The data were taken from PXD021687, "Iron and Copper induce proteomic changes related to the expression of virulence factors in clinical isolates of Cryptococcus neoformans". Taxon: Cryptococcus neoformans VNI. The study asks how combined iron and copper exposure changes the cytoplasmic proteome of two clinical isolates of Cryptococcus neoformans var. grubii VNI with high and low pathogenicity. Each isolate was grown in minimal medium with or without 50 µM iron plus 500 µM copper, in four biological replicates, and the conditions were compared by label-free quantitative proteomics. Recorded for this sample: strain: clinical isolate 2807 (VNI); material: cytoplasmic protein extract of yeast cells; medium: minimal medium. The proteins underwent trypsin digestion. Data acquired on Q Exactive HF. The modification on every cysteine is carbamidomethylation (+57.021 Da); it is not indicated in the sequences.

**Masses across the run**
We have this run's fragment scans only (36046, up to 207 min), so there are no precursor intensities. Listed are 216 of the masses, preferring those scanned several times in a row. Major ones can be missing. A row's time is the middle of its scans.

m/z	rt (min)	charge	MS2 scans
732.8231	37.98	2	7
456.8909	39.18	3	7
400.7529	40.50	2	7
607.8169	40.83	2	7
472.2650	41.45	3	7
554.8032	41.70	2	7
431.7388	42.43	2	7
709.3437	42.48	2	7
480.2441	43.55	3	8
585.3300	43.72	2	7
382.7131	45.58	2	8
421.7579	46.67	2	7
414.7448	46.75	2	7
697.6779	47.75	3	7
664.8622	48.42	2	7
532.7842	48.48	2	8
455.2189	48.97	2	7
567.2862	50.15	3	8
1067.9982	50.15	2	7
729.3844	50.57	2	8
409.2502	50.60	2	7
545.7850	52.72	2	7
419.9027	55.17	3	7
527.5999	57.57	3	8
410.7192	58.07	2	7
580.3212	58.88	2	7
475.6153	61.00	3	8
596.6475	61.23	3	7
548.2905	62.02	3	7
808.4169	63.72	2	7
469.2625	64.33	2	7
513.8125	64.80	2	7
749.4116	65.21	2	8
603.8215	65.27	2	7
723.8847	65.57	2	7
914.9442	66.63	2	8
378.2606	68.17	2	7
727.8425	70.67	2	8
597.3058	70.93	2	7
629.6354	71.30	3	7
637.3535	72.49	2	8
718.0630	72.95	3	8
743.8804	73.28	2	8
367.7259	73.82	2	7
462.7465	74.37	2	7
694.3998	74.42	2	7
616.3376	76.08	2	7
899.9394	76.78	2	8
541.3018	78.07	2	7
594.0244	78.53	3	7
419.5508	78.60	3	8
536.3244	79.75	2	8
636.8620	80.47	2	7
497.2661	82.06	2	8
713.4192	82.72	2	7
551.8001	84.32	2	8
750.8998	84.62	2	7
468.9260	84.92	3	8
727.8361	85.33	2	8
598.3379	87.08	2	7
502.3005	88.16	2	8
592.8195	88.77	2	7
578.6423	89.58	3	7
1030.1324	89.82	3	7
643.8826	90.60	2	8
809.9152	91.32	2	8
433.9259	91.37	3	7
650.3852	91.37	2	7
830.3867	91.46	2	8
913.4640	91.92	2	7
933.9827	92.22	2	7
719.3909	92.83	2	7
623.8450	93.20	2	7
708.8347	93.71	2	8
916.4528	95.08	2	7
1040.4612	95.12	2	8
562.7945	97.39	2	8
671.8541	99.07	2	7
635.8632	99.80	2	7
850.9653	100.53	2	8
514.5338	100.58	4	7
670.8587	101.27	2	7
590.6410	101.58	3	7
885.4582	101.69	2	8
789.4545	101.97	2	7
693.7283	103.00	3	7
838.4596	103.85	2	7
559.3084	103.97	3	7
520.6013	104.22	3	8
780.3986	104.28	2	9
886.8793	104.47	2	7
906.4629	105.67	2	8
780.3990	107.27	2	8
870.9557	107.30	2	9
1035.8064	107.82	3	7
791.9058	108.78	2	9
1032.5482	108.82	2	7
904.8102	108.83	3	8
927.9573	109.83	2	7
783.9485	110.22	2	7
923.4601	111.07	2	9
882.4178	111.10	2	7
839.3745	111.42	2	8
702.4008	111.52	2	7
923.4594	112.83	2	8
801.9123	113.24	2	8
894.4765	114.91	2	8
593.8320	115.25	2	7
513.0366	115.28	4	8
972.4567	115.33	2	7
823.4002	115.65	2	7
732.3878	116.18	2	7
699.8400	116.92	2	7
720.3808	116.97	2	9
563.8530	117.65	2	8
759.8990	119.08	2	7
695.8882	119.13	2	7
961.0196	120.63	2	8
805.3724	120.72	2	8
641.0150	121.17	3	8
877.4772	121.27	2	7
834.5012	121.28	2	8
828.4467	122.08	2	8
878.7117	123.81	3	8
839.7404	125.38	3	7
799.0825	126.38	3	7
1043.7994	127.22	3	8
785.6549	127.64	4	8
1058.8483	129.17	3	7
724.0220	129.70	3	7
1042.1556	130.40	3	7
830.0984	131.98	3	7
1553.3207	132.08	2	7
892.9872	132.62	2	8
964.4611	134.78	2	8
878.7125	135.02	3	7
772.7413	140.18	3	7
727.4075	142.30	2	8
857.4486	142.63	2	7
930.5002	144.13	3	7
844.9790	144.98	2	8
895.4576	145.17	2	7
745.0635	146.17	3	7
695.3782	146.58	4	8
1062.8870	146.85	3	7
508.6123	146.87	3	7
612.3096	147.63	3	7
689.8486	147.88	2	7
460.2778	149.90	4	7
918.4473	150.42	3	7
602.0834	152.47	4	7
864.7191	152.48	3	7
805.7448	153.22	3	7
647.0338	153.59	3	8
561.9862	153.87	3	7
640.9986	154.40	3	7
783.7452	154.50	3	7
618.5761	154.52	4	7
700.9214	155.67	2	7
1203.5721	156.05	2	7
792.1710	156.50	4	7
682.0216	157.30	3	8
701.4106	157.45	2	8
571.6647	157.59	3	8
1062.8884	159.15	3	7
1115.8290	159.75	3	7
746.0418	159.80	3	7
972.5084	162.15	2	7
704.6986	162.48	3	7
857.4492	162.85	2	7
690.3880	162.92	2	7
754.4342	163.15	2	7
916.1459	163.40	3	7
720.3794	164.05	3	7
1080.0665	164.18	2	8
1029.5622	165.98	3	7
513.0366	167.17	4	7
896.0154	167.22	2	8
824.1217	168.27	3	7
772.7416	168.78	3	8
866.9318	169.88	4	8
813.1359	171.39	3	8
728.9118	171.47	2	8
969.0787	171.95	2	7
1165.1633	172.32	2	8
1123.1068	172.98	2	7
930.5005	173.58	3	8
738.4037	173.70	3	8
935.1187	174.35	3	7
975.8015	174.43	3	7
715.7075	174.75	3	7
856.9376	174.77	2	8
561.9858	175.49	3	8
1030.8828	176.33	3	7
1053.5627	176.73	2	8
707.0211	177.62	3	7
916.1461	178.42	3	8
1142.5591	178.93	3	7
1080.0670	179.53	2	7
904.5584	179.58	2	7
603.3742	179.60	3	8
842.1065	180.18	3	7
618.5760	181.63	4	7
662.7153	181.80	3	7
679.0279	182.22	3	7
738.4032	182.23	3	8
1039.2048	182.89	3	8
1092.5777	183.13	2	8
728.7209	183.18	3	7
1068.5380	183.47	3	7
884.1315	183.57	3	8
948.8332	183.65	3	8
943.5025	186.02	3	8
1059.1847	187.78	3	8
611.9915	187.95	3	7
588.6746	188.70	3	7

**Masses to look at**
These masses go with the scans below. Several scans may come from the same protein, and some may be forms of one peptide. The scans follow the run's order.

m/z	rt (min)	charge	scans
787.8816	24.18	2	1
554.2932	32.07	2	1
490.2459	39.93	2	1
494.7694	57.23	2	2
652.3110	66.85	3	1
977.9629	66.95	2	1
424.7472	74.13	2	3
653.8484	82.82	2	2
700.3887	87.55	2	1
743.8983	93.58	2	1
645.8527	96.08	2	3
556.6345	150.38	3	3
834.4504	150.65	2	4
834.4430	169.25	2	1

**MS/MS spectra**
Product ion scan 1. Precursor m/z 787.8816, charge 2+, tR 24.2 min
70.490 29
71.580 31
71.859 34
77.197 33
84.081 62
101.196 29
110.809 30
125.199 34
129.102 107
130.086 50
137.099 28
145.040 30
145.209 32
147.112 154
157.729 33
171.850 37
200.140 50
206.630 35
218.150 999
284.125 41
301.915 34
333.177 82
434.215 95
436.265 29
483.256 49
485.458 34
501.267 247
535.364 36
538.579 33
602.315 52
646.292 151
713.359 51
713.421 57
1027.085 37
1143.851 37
Best candidate: YNRPDAGAQTPADAK 0.99
Fragment matches: {"y1": 147.112, "y2": 218.150, "y3": 333.177, "y5": 501.267, "y6": 602.315, "b3": 434.215, "b5": 646.292, "y1-H2O": 129.102, "y1-NH3": 130.086, "y2-H2O": 200.140, "y5-H2O": 483.256, "PDA internal": 284.125, "K-NH3 immonium": 84.081}

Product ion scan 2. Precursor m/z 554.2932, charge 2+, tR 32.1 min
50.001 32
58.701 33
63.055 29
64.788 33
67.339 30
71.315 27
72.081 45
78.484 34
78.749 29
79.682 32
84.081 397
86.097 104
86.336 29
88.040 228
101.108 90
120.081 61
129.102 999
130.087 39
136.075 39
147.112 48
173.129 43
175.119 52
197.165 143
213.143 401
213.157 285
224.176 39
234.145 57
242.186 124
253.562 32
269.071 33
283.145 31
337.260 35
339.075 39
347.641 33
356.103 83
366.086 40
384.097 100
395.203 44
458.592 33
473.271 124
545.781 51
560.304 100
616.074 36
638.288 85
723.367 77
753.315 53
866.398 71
Best candidate: KILDENYGR 0.99
Fragment matches: {"y1": 175.119, "y3": 395.203, "y5": 638.288, "y6": 753.315, "y7": 866.398, "b2": 242.186, "b2-H2O": 224.176, "b3-H2O": 337.260, "a1": 101.108, "precursor-NH3++": 545.781, "K-NH3 immonium": 84.081, "L/I immonium": 86.097, "D immonium": 88.040, "Y immonium": 136.075}

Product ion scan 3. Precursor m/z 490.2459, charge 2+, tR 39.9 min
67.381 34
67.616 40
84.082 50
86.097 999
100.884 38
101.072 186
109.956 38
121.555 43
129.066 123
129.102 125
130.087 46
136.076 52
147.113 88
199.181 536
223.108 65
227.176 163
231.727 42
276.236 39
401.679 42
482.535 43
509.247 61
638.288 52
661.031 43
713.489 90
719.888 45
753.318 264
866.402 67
Relative to scan 2, this peptide measures about 128.09 Da lighter. Recurring here: that scan's y5, y6 and y7.
Best candidate: ILDENYGR 0.99
Fragment matches: {"y4": 509.247, "y5": 638.288, "y6": 753.318, "y7": 866.402, "b2": 227.176, "a2": 199.181, "L/I immonium": 86.097, "Y immonium": 136.076}

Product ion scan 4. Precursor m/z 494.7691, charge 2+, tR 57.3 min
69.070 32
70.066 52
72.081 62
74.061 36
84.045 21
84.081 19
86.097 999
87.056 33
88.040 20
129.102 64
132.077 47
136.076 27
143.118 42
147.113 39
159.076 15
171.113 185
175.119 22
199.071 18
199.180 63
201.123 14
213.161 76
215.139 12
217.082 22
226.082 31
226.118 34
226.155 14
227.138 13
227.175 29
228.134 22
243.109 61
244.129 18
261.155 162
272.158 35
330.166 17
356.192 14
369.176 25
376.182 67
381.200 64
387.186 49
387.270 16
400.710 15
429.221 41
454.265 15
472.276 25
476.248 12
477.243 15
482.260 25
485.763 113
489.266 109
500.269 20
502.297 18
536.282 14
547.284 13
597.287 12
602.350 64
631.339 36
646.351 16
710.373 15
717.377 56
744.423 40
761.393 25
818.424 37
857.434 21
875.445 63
Best candidate: IGTDILDNK 0.99
Fragment matches: {"y1": 147.113, "y2": 261.155, "y3": 376.182, "y4": 489.266, "y5": 602.350, "y6": 717.377, "y7": 818.424, "y8": 875.445, "b2": 171.113, "b3": 272.158, "b4": 387.186, "b5": 500.269, "y1-H2O": 129.102, "y2-NH3": 244.129, "y7-H2O++": 400.710, "y8-H2O": 857.434, "y8-H2O++": 429.221, "b4-H2O": 369.176, "b5-H2O": 482.260, "b7-H2O": 710.373, "a2": 143.118, "a5": 472.276, "precursor-H2O++": 485.763, "GT internal": 159.076, "TD-H2O internal": 199.071, "IL-CO internal": 199.180, "TD internal": 217.082, "IL internal": 227.175, "TDI internal": 330.166, "T immonium": 74.061, "K-NH3 immonium": 84.081, "L/I immonium": 86.097, "N immonium": 87.056, "D immonium": 88.040}

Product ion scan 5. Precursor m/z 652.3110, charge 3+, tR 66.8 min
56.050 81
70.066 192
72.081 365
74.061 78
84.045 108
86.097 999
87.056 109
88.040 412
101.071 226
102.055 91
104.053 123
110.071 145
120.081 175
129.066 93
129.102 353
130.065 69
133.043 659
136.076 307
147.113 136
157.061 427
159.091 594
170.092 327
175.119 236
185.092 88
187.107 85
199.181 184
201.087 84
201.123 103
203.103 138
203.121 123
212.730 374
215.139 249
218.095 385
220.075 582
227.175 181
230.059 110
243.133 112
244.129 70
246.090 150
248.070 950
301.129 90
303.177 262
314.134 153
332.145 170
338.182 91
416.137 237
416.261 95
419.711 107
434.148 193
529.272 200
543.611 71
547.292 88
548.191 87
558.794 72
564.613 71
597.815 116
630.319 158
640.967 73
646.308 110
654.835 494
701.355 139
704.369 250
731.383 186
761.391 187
Best candidate: CSWNVNTALAHATPEQR 0.99
Fragment matches: {"y1": 175.119, "y2": 303.177, "y4": 529.272, "y5": 630.319, "y6": 701.355, "y7++": 419.711, "y10++": 547.292, "y11++": 597.815, "y12++": 654.835, "y13++": 704.369, "y14++": 761.391, "b2": 248.070, "b3": 434.148, "b4": 548.191, "b2-H2O": 230.059, "b3-H2O": 416.137, "a1": 133.043, "a2": 220.075, "precursor-H2O+++": 646.308, "WN internal": 301.129, "P immonium": 70.066, "V immonium": 72.081, "T immonium": 74.061, "E-H2O immonium": 84.045, "L/I immonium": 86.097, "N immonium": 87.056, "Q immonium": 101.071, "E immonium": 102.055, "H immonium": 110.071, "W immonium": 159.091}

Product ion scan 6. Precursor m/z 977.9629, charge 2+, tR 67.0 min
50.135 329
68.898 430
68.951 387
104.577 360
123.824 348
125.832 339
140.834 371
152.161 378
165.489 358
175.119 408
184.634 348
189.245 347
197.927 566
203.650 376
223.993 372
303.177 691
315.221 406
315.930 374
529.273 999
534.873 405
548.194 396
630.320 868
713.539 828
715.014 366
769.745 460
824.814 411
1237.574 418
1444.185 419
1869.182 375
The same neutral mass as scan 5, in a different charge state and at about the same time. Shared peaks include scan 5's b4, y1, y2, y4 and y5.
Best candidate: CSWNVNTALAHATPEQR 0.90
Fragment matches: {"y1": 175.119, "y2": 303.177, "y4": 529.273, "y5": 630.320, "b4": 548.194}

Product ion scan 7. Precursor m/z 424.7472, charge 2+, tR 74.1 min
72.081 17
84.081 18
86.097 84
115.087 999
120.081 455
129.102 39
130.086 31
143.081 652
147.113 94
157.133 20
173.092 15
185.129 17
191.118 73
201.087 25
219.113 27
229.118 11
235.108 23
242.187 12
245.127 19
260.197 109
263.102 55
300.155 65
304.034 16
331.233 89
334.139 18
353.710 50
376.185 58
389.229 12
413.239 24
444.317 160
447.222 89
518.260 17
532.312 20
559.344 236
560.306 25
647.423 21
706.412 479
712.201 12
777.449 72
Best candidate: AAFDLALK 0.99
Fragment matches: {"y1": 147.113, "y2": 260.197, "y3": 331.233, "y4": 444.317, "y5": 559.344, "y6": 706.412, "y6++": 353.710, "y7": 777.449, "y7++": 389.229, "b2": 143.081, "b5": 518.260, "y1-H2O": 129.102, "y1-NH3": 130.086, "y2-H2O": 242.187, "a2": 115.087, "LA-CO internal": 157.133, "LA internal": 185.129, "AF-CO internal": 191.118, "AF internal": 219.113, "DL internal": 229.118, "FD-CO internal": 235.108, "FD internal": 263.102, "DLA internal": 300.155, "AFD internal": 334.139, "FDL internal": 376.185, "DLAL internal": 413.239, "AFDL internal": 447.222, "K-NH3 immonium": 84.081, "L/I immonium": 86.097, "F immonium": 120.081}

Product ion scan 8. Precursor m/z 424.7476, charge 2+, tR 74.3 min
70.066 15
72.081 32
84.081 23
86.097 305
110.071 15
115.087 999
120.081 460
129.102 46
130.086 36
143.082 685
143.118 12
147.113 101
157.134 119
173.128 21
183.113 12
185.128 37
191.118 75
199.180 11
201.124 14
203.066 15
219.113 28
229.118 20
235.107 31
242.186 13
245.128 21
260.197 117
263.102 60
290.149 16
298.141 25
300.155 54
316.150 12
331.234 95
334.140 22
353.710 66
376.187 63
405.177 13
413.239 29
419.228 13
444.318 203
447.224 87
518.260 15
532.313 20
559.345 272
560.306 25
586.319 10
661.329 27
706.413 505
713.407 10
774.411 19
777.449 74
The same precursor as scan 7 and at about the same time. Shared peaks include that scan's y1, y2, y3, y4, y5, y6, y6++ and y7.
Best candidate: AAFDLALK 0.99
Fragment matches: {"y1": 147.113, "y2": 260.197, "y3": 331.234, "y4": 444.318, "y5": 559.345, "y6": 706.413, "y6++": 353.710, "y7": 777.449, "b2": 143.082, "b3": 290.149, "b4": 405.177, "b5": 518.260, "y1-H2O": 129.102, "y1-NH3": 130.086, "y2-H2O": 242.186, "a2": 115.087, "LA-CO internal": 157.134, "LA internal": 185.128, "AF-CO internal": 191.118, "DL-CO internal": 201.124, "AF internal": 219.113, "DL internal": 229.118, "FD-CO internal": 235.107, "FD internal": 263.102, "DLA internal": 300.155, "AFD internal": 334.140, "FDL internal": 376.187, "DLAL internal": 413.239, "AFDL internal": 447.224, "K-NH3 immonium": 84.081, "L/I immonium": 86.097, "F immonium": 120.081}

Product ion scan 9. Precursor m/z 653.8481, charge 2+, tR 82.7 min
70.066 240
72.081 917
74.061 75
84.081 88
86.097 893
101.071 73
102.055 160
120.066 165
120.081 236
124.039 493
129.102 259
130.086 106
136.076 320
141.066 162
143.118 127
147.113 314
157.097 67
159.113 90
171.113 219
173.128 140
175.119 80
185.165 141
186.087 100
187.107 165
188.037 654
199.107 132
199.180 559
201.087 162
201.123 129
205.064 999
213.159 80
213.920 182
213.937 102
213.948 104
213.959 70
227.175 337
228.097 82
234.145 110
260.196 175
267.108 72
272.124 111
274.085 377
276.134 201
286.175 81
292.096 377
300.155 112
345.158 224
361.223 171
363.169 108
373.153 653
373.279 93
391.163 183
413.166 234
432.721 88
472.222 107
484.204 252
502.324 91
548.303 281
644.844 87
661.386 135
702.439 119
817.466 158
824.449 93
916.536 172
Best candidate: GM(+15.99)SVVDTVEILK 0.99
Fragment matches: {"y1": 147.113, "y2": 260.196, "y3": 373.279, "y4": 502.324, "y6": 702.439, "y7": 817.466, "y8": 916.536, "b2": 205.064, "b3": 292.096, "b4": 391.163, "y1-H2O": 129.102, "y1-NH3": 130.086, "b2-CH4SO": 141.066, "b3-CH4SO": 228.097, "b3-H2O": 274.085, "b4-H2O": 373.153, "b5-H2O": 472.222, "a4": 363.169, "precursor-H2O++": 644.844, "SV-CO internal": 159.113, "TV-CO internal": 173.128, "SV internal": 187.107, "IL-CO internal": 199.180, "TV internal": 201.123, "IL internal": 227.175, "SVV internal": 286.175, "V immonium": 72.081, "T immonium": 74.061, "K-NH3 immonium": 84.081, "L/I immonium": 86.097, "E immonium": 102.055}

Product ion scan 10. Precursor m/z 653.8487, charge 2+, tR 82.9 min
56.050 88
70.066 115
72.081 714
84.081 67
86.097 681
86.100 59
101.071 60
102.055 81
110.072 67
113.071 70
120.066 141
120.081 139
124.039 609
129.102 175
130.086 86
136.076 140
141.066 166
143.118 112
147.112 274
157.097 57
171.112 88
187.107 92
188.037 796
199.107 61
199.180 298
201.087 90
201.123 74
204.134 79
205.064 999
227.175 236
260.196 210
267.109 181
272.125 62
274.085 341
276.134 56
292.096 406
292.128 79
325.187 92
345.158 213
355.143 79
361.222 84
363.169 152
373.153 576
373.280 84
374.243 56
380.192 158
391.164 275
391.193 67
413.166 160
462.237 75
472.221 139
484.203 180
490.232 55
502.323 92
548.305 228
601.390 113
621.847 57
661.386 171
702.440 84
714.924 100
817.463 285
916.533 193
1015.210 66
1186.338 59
Same precursor as scan 9 and at about the same time. Shared peaks include that scan's b4, y1, y2, y3, y4, y6, y7 and y8.
Best candidate: GM(+15.99)SVVDTVEILK 0.99
Fragment matches: {"y1": 147.112, "y2": 260.196, "y3": 373.280, "y4": 502.323, "y5": 601.390, "y6": 702.440, "y7": 817.463, "y8": 916.533, "b2": 205.064, "b3": 292.096, "b4": 391.164, "b5": 490.232, "y1-H2O": 129.102, "y1-NH3": 130.086, "b2-CH4SO": 141.066, "b3-H2O": 274.085, "b4-H2O": 373.153, "b5-H2O": 472.221, "a4": 363.169, "a5": 462.237, "precursor-CH4SO++": 621.847, "SV internal": 187.107, "IL-CO internal": 199.180, "TV internal": 201.123, "IL internal": 227.175, "V immonium": 72.081, "K-NH3 immonium": 84.081, "L/I immonium": 86.097, "E immonium": 102.055}

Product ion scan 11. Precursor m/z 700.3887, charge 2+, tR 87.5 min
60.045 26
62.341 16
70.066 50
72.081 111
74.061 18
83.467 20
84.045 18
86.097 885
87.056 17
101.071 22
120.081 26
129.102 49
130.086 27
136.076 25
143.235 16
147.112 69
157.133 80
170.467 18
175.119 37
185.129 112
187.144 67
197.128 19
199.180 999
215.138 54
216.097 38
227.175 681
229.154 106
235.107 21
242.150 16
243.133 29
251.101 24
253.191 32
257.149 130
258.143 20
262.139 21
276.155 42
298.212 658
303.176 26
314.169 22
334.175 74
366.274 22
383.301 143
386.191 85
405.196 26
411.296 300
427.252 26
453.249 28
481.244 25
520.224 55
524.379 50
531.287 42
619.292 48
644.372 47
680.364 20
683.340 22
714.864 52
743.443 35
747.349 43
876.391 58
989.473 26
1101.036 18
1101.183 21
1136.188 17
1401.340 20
Best candidate: IIALIEQVDEEK 0.99
Fragment matches: {"y1": 147.112, "y2": 276.155, "y3": 405.196, "y4": 520.224, "y5": 619.292, "y6": 747.349, "y7": 876.391, "y8": 989.473, "b2": 227.175, "b3": 298.212, "b4": 411.296, "b5": 524.379, "y1-H2O": 129.102, "y1-NH3": 130.086, "y2-H2O": 258.143, "a2": 199.180, "a4": 383.301, "IA-CO internal": 157.133, "IA internal": 185.129, "IE-CO internal": 215.138, "IE internal": 243.133, "ALIE internal": 427.252, "V immonium": 72.081, "E-H2O immonium": 84.045, "L/I immonium": 86.097, "Q immonium": 101.071}

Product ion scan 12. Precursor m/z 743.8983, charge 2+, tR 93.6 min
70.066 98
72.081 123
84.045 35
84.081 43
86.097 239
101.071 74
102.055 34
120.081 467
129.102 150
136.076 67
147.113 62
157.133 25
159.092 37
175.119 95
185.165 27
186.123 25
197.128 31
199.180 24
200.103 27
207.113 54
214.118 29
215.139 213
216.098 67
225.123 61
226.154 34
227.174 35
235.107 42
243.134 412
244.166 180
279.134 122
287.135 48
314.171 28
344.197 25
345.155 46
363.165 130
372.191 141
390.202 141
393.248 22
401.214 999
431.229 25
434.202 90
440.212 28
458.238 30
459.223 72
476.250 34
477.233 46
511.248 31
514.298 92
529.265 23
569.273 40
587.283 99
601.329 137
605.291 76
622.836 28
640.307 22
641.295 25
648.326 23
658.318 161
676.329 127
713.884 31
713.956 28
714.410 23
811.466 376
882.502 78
Best candidate: ELFSQAPISIPER 0.99
Fragment matches: {"y1": 175.119, "y3": 401.214, "y4": 514.298, "y5": 601.329, "y6": 714.410, "y7": 811.466, "y8": 882.502, "y11++": 622.836, "b2": 243.134, "b3": 390.202, "b4": 477.233, "b5": 605.291, "b6": 676.329, "y2-NH3": 287.135, "b2-H2O": 225.123, "b3-H2O": 372.191, "b4-H2O": 459.223, "b5-H2O": 587.283, "b6-H2O": 658.318, "a1": 102.055, "a2": 215.139, "QA internal": 200.103, "FS-CO internal": 207.113, "SQ internal": 216.098, "FS internal": 235.107, "FSQ-H2O internal": 345.155, "FSQ internal": 363.165, "FSQA internal": 434.202, "LFSQ internal": 476.250, "P immonium": 70.066, "E-H2O immonium": 84.045, "L/I immonium": 86.097, "Q immonium": 101.071, "F immonium": 120.081}

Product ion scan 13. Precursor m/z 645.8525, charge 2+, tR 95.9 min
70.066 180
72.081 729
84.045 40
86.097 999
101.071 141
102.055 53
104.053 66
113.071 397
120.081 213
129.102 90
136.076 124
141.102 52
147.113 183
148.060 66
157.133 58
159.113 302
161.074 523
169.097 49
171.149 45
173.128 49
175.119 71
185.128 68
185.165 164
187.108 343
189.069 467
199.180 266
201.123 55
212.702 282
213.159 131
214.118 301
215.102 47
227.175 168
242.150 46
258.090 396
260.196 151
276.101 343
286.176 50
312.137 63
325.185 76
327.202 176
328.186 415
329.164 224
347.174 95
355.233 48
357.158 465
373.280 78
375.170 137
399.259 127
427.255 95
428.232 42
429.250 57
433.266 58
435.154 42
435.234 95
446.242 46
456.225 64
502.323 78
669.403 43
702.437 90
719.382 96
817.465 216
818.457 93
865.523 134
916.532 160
Relative to scan 9, the neutral mass is about 15.99 Da lighter. Recurring here: that scan's y1, y2, y3, y4, y6, y7 and y8. Shifted by that mass: that scan's b2 to 189.069, b3 to 276.101, b4 to 375.170.
Best candidate: GMSVVDTVEILK 0.99
Fragment matches: {"y1": 147.113, "y2": 260.196, "y3": 373.280, "y4": 502.323, "y6": 702.437, "y7": 817.465, "y8": 916.532, "b2": 189.069, "b3": 276.101, "b4": 375.170, "y1-H2O": 129.102, "b3-H2O": 258.090, "b4-H2O": 357.158, "b5-H2O": 456.225, "a2": 161.074, "a4": 347.174, "SV-CO internal": 159.113, "SV-H2O internal": 169.097, "TV-CO internal": 173.128, "SV internal": 187.108, "IL-CO internal": 199.180, "TV internal": 201.123, "VD internal": 215.102, "IL internal": 227.175, "SVV internal": 286.176, "V immonium": 72.081, "E-H2O immonium": 84.045, "L/I immonium": 86.097, "E immonium": 102.055, "M immonium": 104.053}

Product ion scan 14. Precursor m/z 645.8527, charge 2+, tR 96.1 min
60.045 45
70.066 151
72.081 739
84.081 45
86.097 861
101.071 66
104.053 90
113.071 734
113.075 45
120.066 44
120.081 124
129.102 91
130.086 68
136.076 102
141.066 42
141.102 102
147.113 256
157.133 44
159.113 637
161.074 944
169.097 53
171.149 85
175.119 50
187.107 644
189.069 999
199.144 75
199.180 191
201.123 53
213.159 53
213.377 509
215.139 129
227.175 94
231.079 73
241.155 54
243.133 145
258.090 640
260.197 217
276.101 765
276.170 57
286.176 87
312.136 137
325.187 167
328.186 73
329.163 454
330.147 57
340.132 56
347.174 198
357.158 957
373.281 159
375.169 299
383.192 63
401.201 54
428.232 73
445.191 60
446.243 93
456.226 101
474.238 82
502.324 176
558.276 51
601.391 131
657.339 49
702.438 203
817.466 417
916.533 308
Same precursor as scan 13 and at about the same time. Recurring here: that scan's b4, y1, y2, y3, y4, y6, y7 and y8.
Best candidate: GMSVVDTVEILK 0.99
Fragment matches: {"y1": 147.113, "y2": 260.197, "y3": 373.281, "y4": 502.324, "y5": 601.391, "y6": 702.438, "y7": 817.466, "y8": 916.533, "b2": 189.069, "b3": 276.101, "b4": 375.169, "b5": 474.238, "y1-H2O": 129.102, "y1-NH3": 130.086, "b3-H2O": 258.090, "b4-H2O": 357.158, "b5-H2O": 456.226, "a2": 161.074, "a4": 347.174, "a5": 446.243, "SV-CO internal": 159.113, "SV-H2O internal": 169.097, "VV-CO internal": 171.149, "SV internal": 187.107, "VV internal": 199.144, "IL-CO internal": 199.180, "TV internal": 201.123, "EI-CO internal": 215.139, "IL internal": 227.175, "EI internal": 243.133, "SVV internal": 286.176, "SVVD internal": 401.201, "DTVE internal": 445.191, "S immonium": 60.045, "V immonium": 72.081, "K-NH3 immonium": 84.081, "L/I immonium": 86.097, "M immonium": 104.053}

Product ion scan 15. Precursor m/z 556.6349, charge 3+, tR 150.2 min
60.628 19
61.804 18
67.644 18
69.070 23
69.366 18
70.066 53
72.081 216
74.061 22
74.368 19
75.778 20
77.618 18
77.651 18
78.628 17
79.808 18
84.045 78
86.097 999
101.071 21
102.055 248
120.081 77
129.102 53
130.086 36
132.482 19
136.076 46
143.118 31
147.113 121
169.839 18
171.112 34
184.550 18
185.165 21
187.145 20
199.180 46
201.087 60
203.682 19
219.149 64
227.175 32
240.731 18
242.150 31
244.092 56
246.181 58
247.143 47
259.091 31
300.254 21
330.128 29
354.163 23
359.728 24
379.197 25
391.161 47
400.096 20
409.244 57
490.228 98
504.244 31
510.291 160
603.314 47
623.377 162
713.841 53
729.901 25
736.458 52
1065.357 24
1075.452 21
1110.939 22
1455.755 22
Best candidate: VFDQIAEELLTYVK 0.99
Fragment matches: {"y1": 147.113, "y1++": 74.061, "y2": 246.181, "y3": 409.244, "y4": 510.291, "y5": 623.377, "y6": 736.458, "b2": 247.143, "b4": 490.228, "b5": 603.314, "y1-H2O": 129.102, "y1-NH3": 130.086, "y6-H2O++": 359.728, "a2": 219.149, "LL-CO internal": 199.180, "AE internal": 201.087, "LL internal": 227.175, "QI internal": 242.150, "DQ internal": 244.092, "EE internal": 259.091, "AEE internal": 330.128, "FDQ internal": 391.161, "FDQI internal": 504.244, "V immonium": 72.081, "E-H2O immonium": 84.045, "L/I immonium": 86.097, "Q immonium": 101.071, "E immonium": 102.055, "F immonium": 120.081, "Y immonium": 136.076}

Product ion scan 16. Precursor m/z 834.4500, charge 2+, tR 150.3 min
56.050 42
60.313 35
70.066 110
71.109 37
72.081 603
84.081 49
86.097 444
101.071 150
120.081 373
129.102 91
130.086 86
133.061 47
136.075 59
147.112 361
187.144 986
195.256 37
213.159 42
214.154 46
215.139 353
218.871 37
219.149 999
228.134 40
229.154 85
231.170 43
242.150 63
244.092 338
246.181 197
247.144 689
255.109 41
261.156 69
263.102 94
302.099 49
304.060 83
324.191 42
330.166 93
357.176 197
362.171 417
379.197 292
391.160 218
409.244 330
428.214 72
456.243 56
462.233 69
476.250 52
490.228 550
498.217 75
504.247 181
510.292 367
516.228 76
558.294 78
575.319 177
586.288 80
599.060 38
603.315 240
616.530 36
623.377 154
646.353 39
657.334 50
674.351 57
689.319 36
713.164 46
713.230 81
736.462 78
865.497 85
Same neutral mass as scan 15, at another charge and at about the same time. Recurring here: scan 15's b4, b5, y1, y2, y3, y4, y5 and y6.
Best candidate: VFDQIAEELLTYVK 0.99
Fragment matches: {"y1": 147.112, "y2": 246.181, "y3": 409.244, "y4": 510.292, "y5": 623.377, "y6": 736.462, "y7": 865.497, "b2": 247.144, "b3": 362.171, "b4": 490.228, "b5": 603.315, "b6": 674.351, "y1-H2O": 129.102, "y1-NH3": 130.086, "y2-NH3": 229.154, "b5-NH3": 586.288, "a2": 219.149, "a4": 462.233, "a5": 575.319, "a6": 646.353, "LT-CO internal": 187.144, "QI-CO internal": 214.154, "LT internal": 215.139, "QI internal": 242.150, "DQ internal": 244.092, "FD internal": 263.102, "DQI internal": 357.176, "FDQ internal": 391.160, "DQIA internal": 428.214, "FDQI internal": 504.247, "V immonium": 72.081, "K-NH3 immonium": 84.081, "L/I immonium": 86.097, "Q immonium": 101.071, "F immonium": 120.081, "Y immonium": 136.075}

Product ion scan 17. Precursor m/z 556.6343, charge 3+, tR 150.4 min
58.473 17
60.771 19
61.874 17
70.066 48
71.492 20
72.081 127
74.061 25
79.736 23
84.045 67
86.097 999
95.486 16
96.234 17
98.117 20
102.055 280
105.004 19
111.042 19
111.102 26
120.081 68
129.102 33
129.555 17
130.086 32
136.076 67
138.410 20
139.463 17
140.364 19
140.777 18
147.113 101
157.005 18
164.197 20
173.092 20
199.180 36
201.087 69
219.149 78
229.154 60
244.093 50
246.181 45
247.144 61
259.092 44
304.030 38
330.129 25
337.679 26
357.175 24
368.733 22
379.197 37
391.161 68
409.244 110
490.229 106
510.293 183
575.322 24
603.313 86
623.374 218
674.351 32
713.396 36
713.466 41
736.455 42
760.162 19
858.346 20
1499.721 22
The same precursor as scan 15 and at about the same time. The peaks in common include that scan's b5, y1, y1++, y2, y3, y4, y5 and y6.
Best candidate: VFDQIAEELLTYVK 0.99
Fragment matches: {"y1": 147.113, "y1++": 74.061, "y2": 246.181, "y3": 409.244, "y4": 510.293, "y5": 623.374, "y6": 736.455, "y6++": 368.733, "b2": 247.144, "b4": 490.229, "b5": 603.313, "b6": 674.351, "y1-H2O": 129.102, "y1-NH3": 130.086, "y2-NH3": 229.154, "a2": 219.149, "a5": 575.322, "AE-CO internal": 173.092, "AE internal": 201.087, "DQ internal": 244.093, "EE internal": 259.092, "AEE internal": 330.129, "DQI internal": 357.175, "FDQ internal": 391.161, "V immonium": 72.081, "E-H2O immonium": 84.045, "L/I immonium": 86.097, "E immonium": 102.055, "F immonium": 120.081, "Y immonium": 136.076}

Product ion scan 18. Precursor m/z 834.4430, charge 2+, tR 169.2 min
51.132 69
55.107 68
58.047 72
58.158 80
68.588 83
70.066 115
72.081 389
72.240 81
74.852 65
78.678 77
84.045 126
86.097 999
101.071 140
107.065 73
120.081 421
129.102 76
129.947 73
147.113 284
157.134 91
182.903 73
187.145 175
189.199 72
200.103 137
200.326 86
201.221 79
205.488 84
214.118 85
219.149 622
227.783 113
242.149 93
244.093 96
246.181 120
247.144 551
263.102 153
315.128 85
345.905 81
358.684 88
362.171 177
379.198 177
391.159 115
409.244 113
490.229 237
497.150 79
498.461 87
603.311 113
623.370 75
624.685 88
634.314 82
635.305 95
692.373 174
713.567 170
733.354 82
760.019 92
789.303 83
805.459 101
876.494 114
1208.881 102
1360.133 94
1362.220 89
The same neutral mass as scan 17, at another charge, but 19 min later. The peaks in common include scan 17's b2, b4, b5, y1, y2, y3 and y5.
Best candidate: VFDQIAEELLTYVK 0.90
Fragment matches: {"y1": 147.113, "y2": 246.181, "y3": 409.244, "y5": 623.370, "b2": 247.144, "b3": 362.171, "b4": 490.229, "b5": 603.311, "y1-H2O": 129.102, "a2": 219.149, "QI internal": 242.149, "DQ internal": 244.093, "FD internal": 263.102, "FDQ internal": 391.159, "V immonium": 72.081, "E-H2O immonium": 84.045, "L/I immonium": 86.097, "Q immonium": 101.071, "F immonium": 120.081}

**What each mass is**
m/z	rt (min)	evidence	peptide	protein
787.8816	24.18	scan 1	YNRPDAGAQTPADAK	(2E,6E)-farnesyl diphosphate synthase (J9VSY8)
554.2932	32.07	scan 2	KILDENYGR	(2E,6E)-farnesyl diphosphate synthase (J9VSY8)
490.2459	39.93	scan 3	ILDENYGR	(2E,6E)-farnesyl diphosphate synthase (J9VSY8)
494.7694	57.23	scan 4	IGTDILDNK	(2E,6E)-farnesyl diphosphate synthase (J9VSY8)
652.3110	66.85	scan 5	CSWNVNTALAHATPEQR	(2E,6E)-farnesyl diphosphate synthase (J9VSY8)
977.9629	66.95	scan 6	CSWNVNTALAHATPEQR	(2E,6E)-farnesyl diphosphate synthase (J9VSY8)
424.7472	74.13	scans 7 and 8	AAFDLALK	(2E,6E)-farnesyl diphosphate synthase (J9VSY8)
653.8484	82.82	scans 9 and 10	GM(+15.99)SVVDTVEILK	(2E,6E)-farnesyl diphosphate synthase (J9VSY8)
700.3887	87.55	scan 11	IIALIEQVDEEK	(2E,6E)-farnesyl diphosphate synthase (J9VSY8)
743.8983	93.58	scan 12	ELFSQAPISIPER	(2E,6E)-farnesyl diphosphate synthase (J9VSY8)
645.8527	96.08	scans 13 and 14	GMSVVDTVEILK	(2E,6E)-farnesyl diphosphate synthase (J9VSY8)
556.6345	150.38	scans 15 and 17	VFDQIAEELLTYVK	(2E,6E)-farnesyl diphosphate synthase (J9VSY8)
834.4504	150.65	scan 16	VFDQIAEELLTYVK	(2E,6E)-farnesyl diphosphate synthase (J9VSY8)
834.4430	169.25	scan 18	VFDQIAEELLTYVK	(2E,6E)-farnesyl diphosphate synthase (J9VSY8)

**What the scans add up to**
- Scans 1, 2, 3, 4, 5, 6, 7, 8, 9, 10, 11, 12, 13, 14, 15, 16, 17 and 18: 10 peptides of (2E,6E)-farnesyl diphosphate synthase (CNAG_02084, J9VSY8). These scans cover residues 13-27, 37-50, 78-89, 239-246, 274-308, 319-331 and 343-354 of its 374 residues.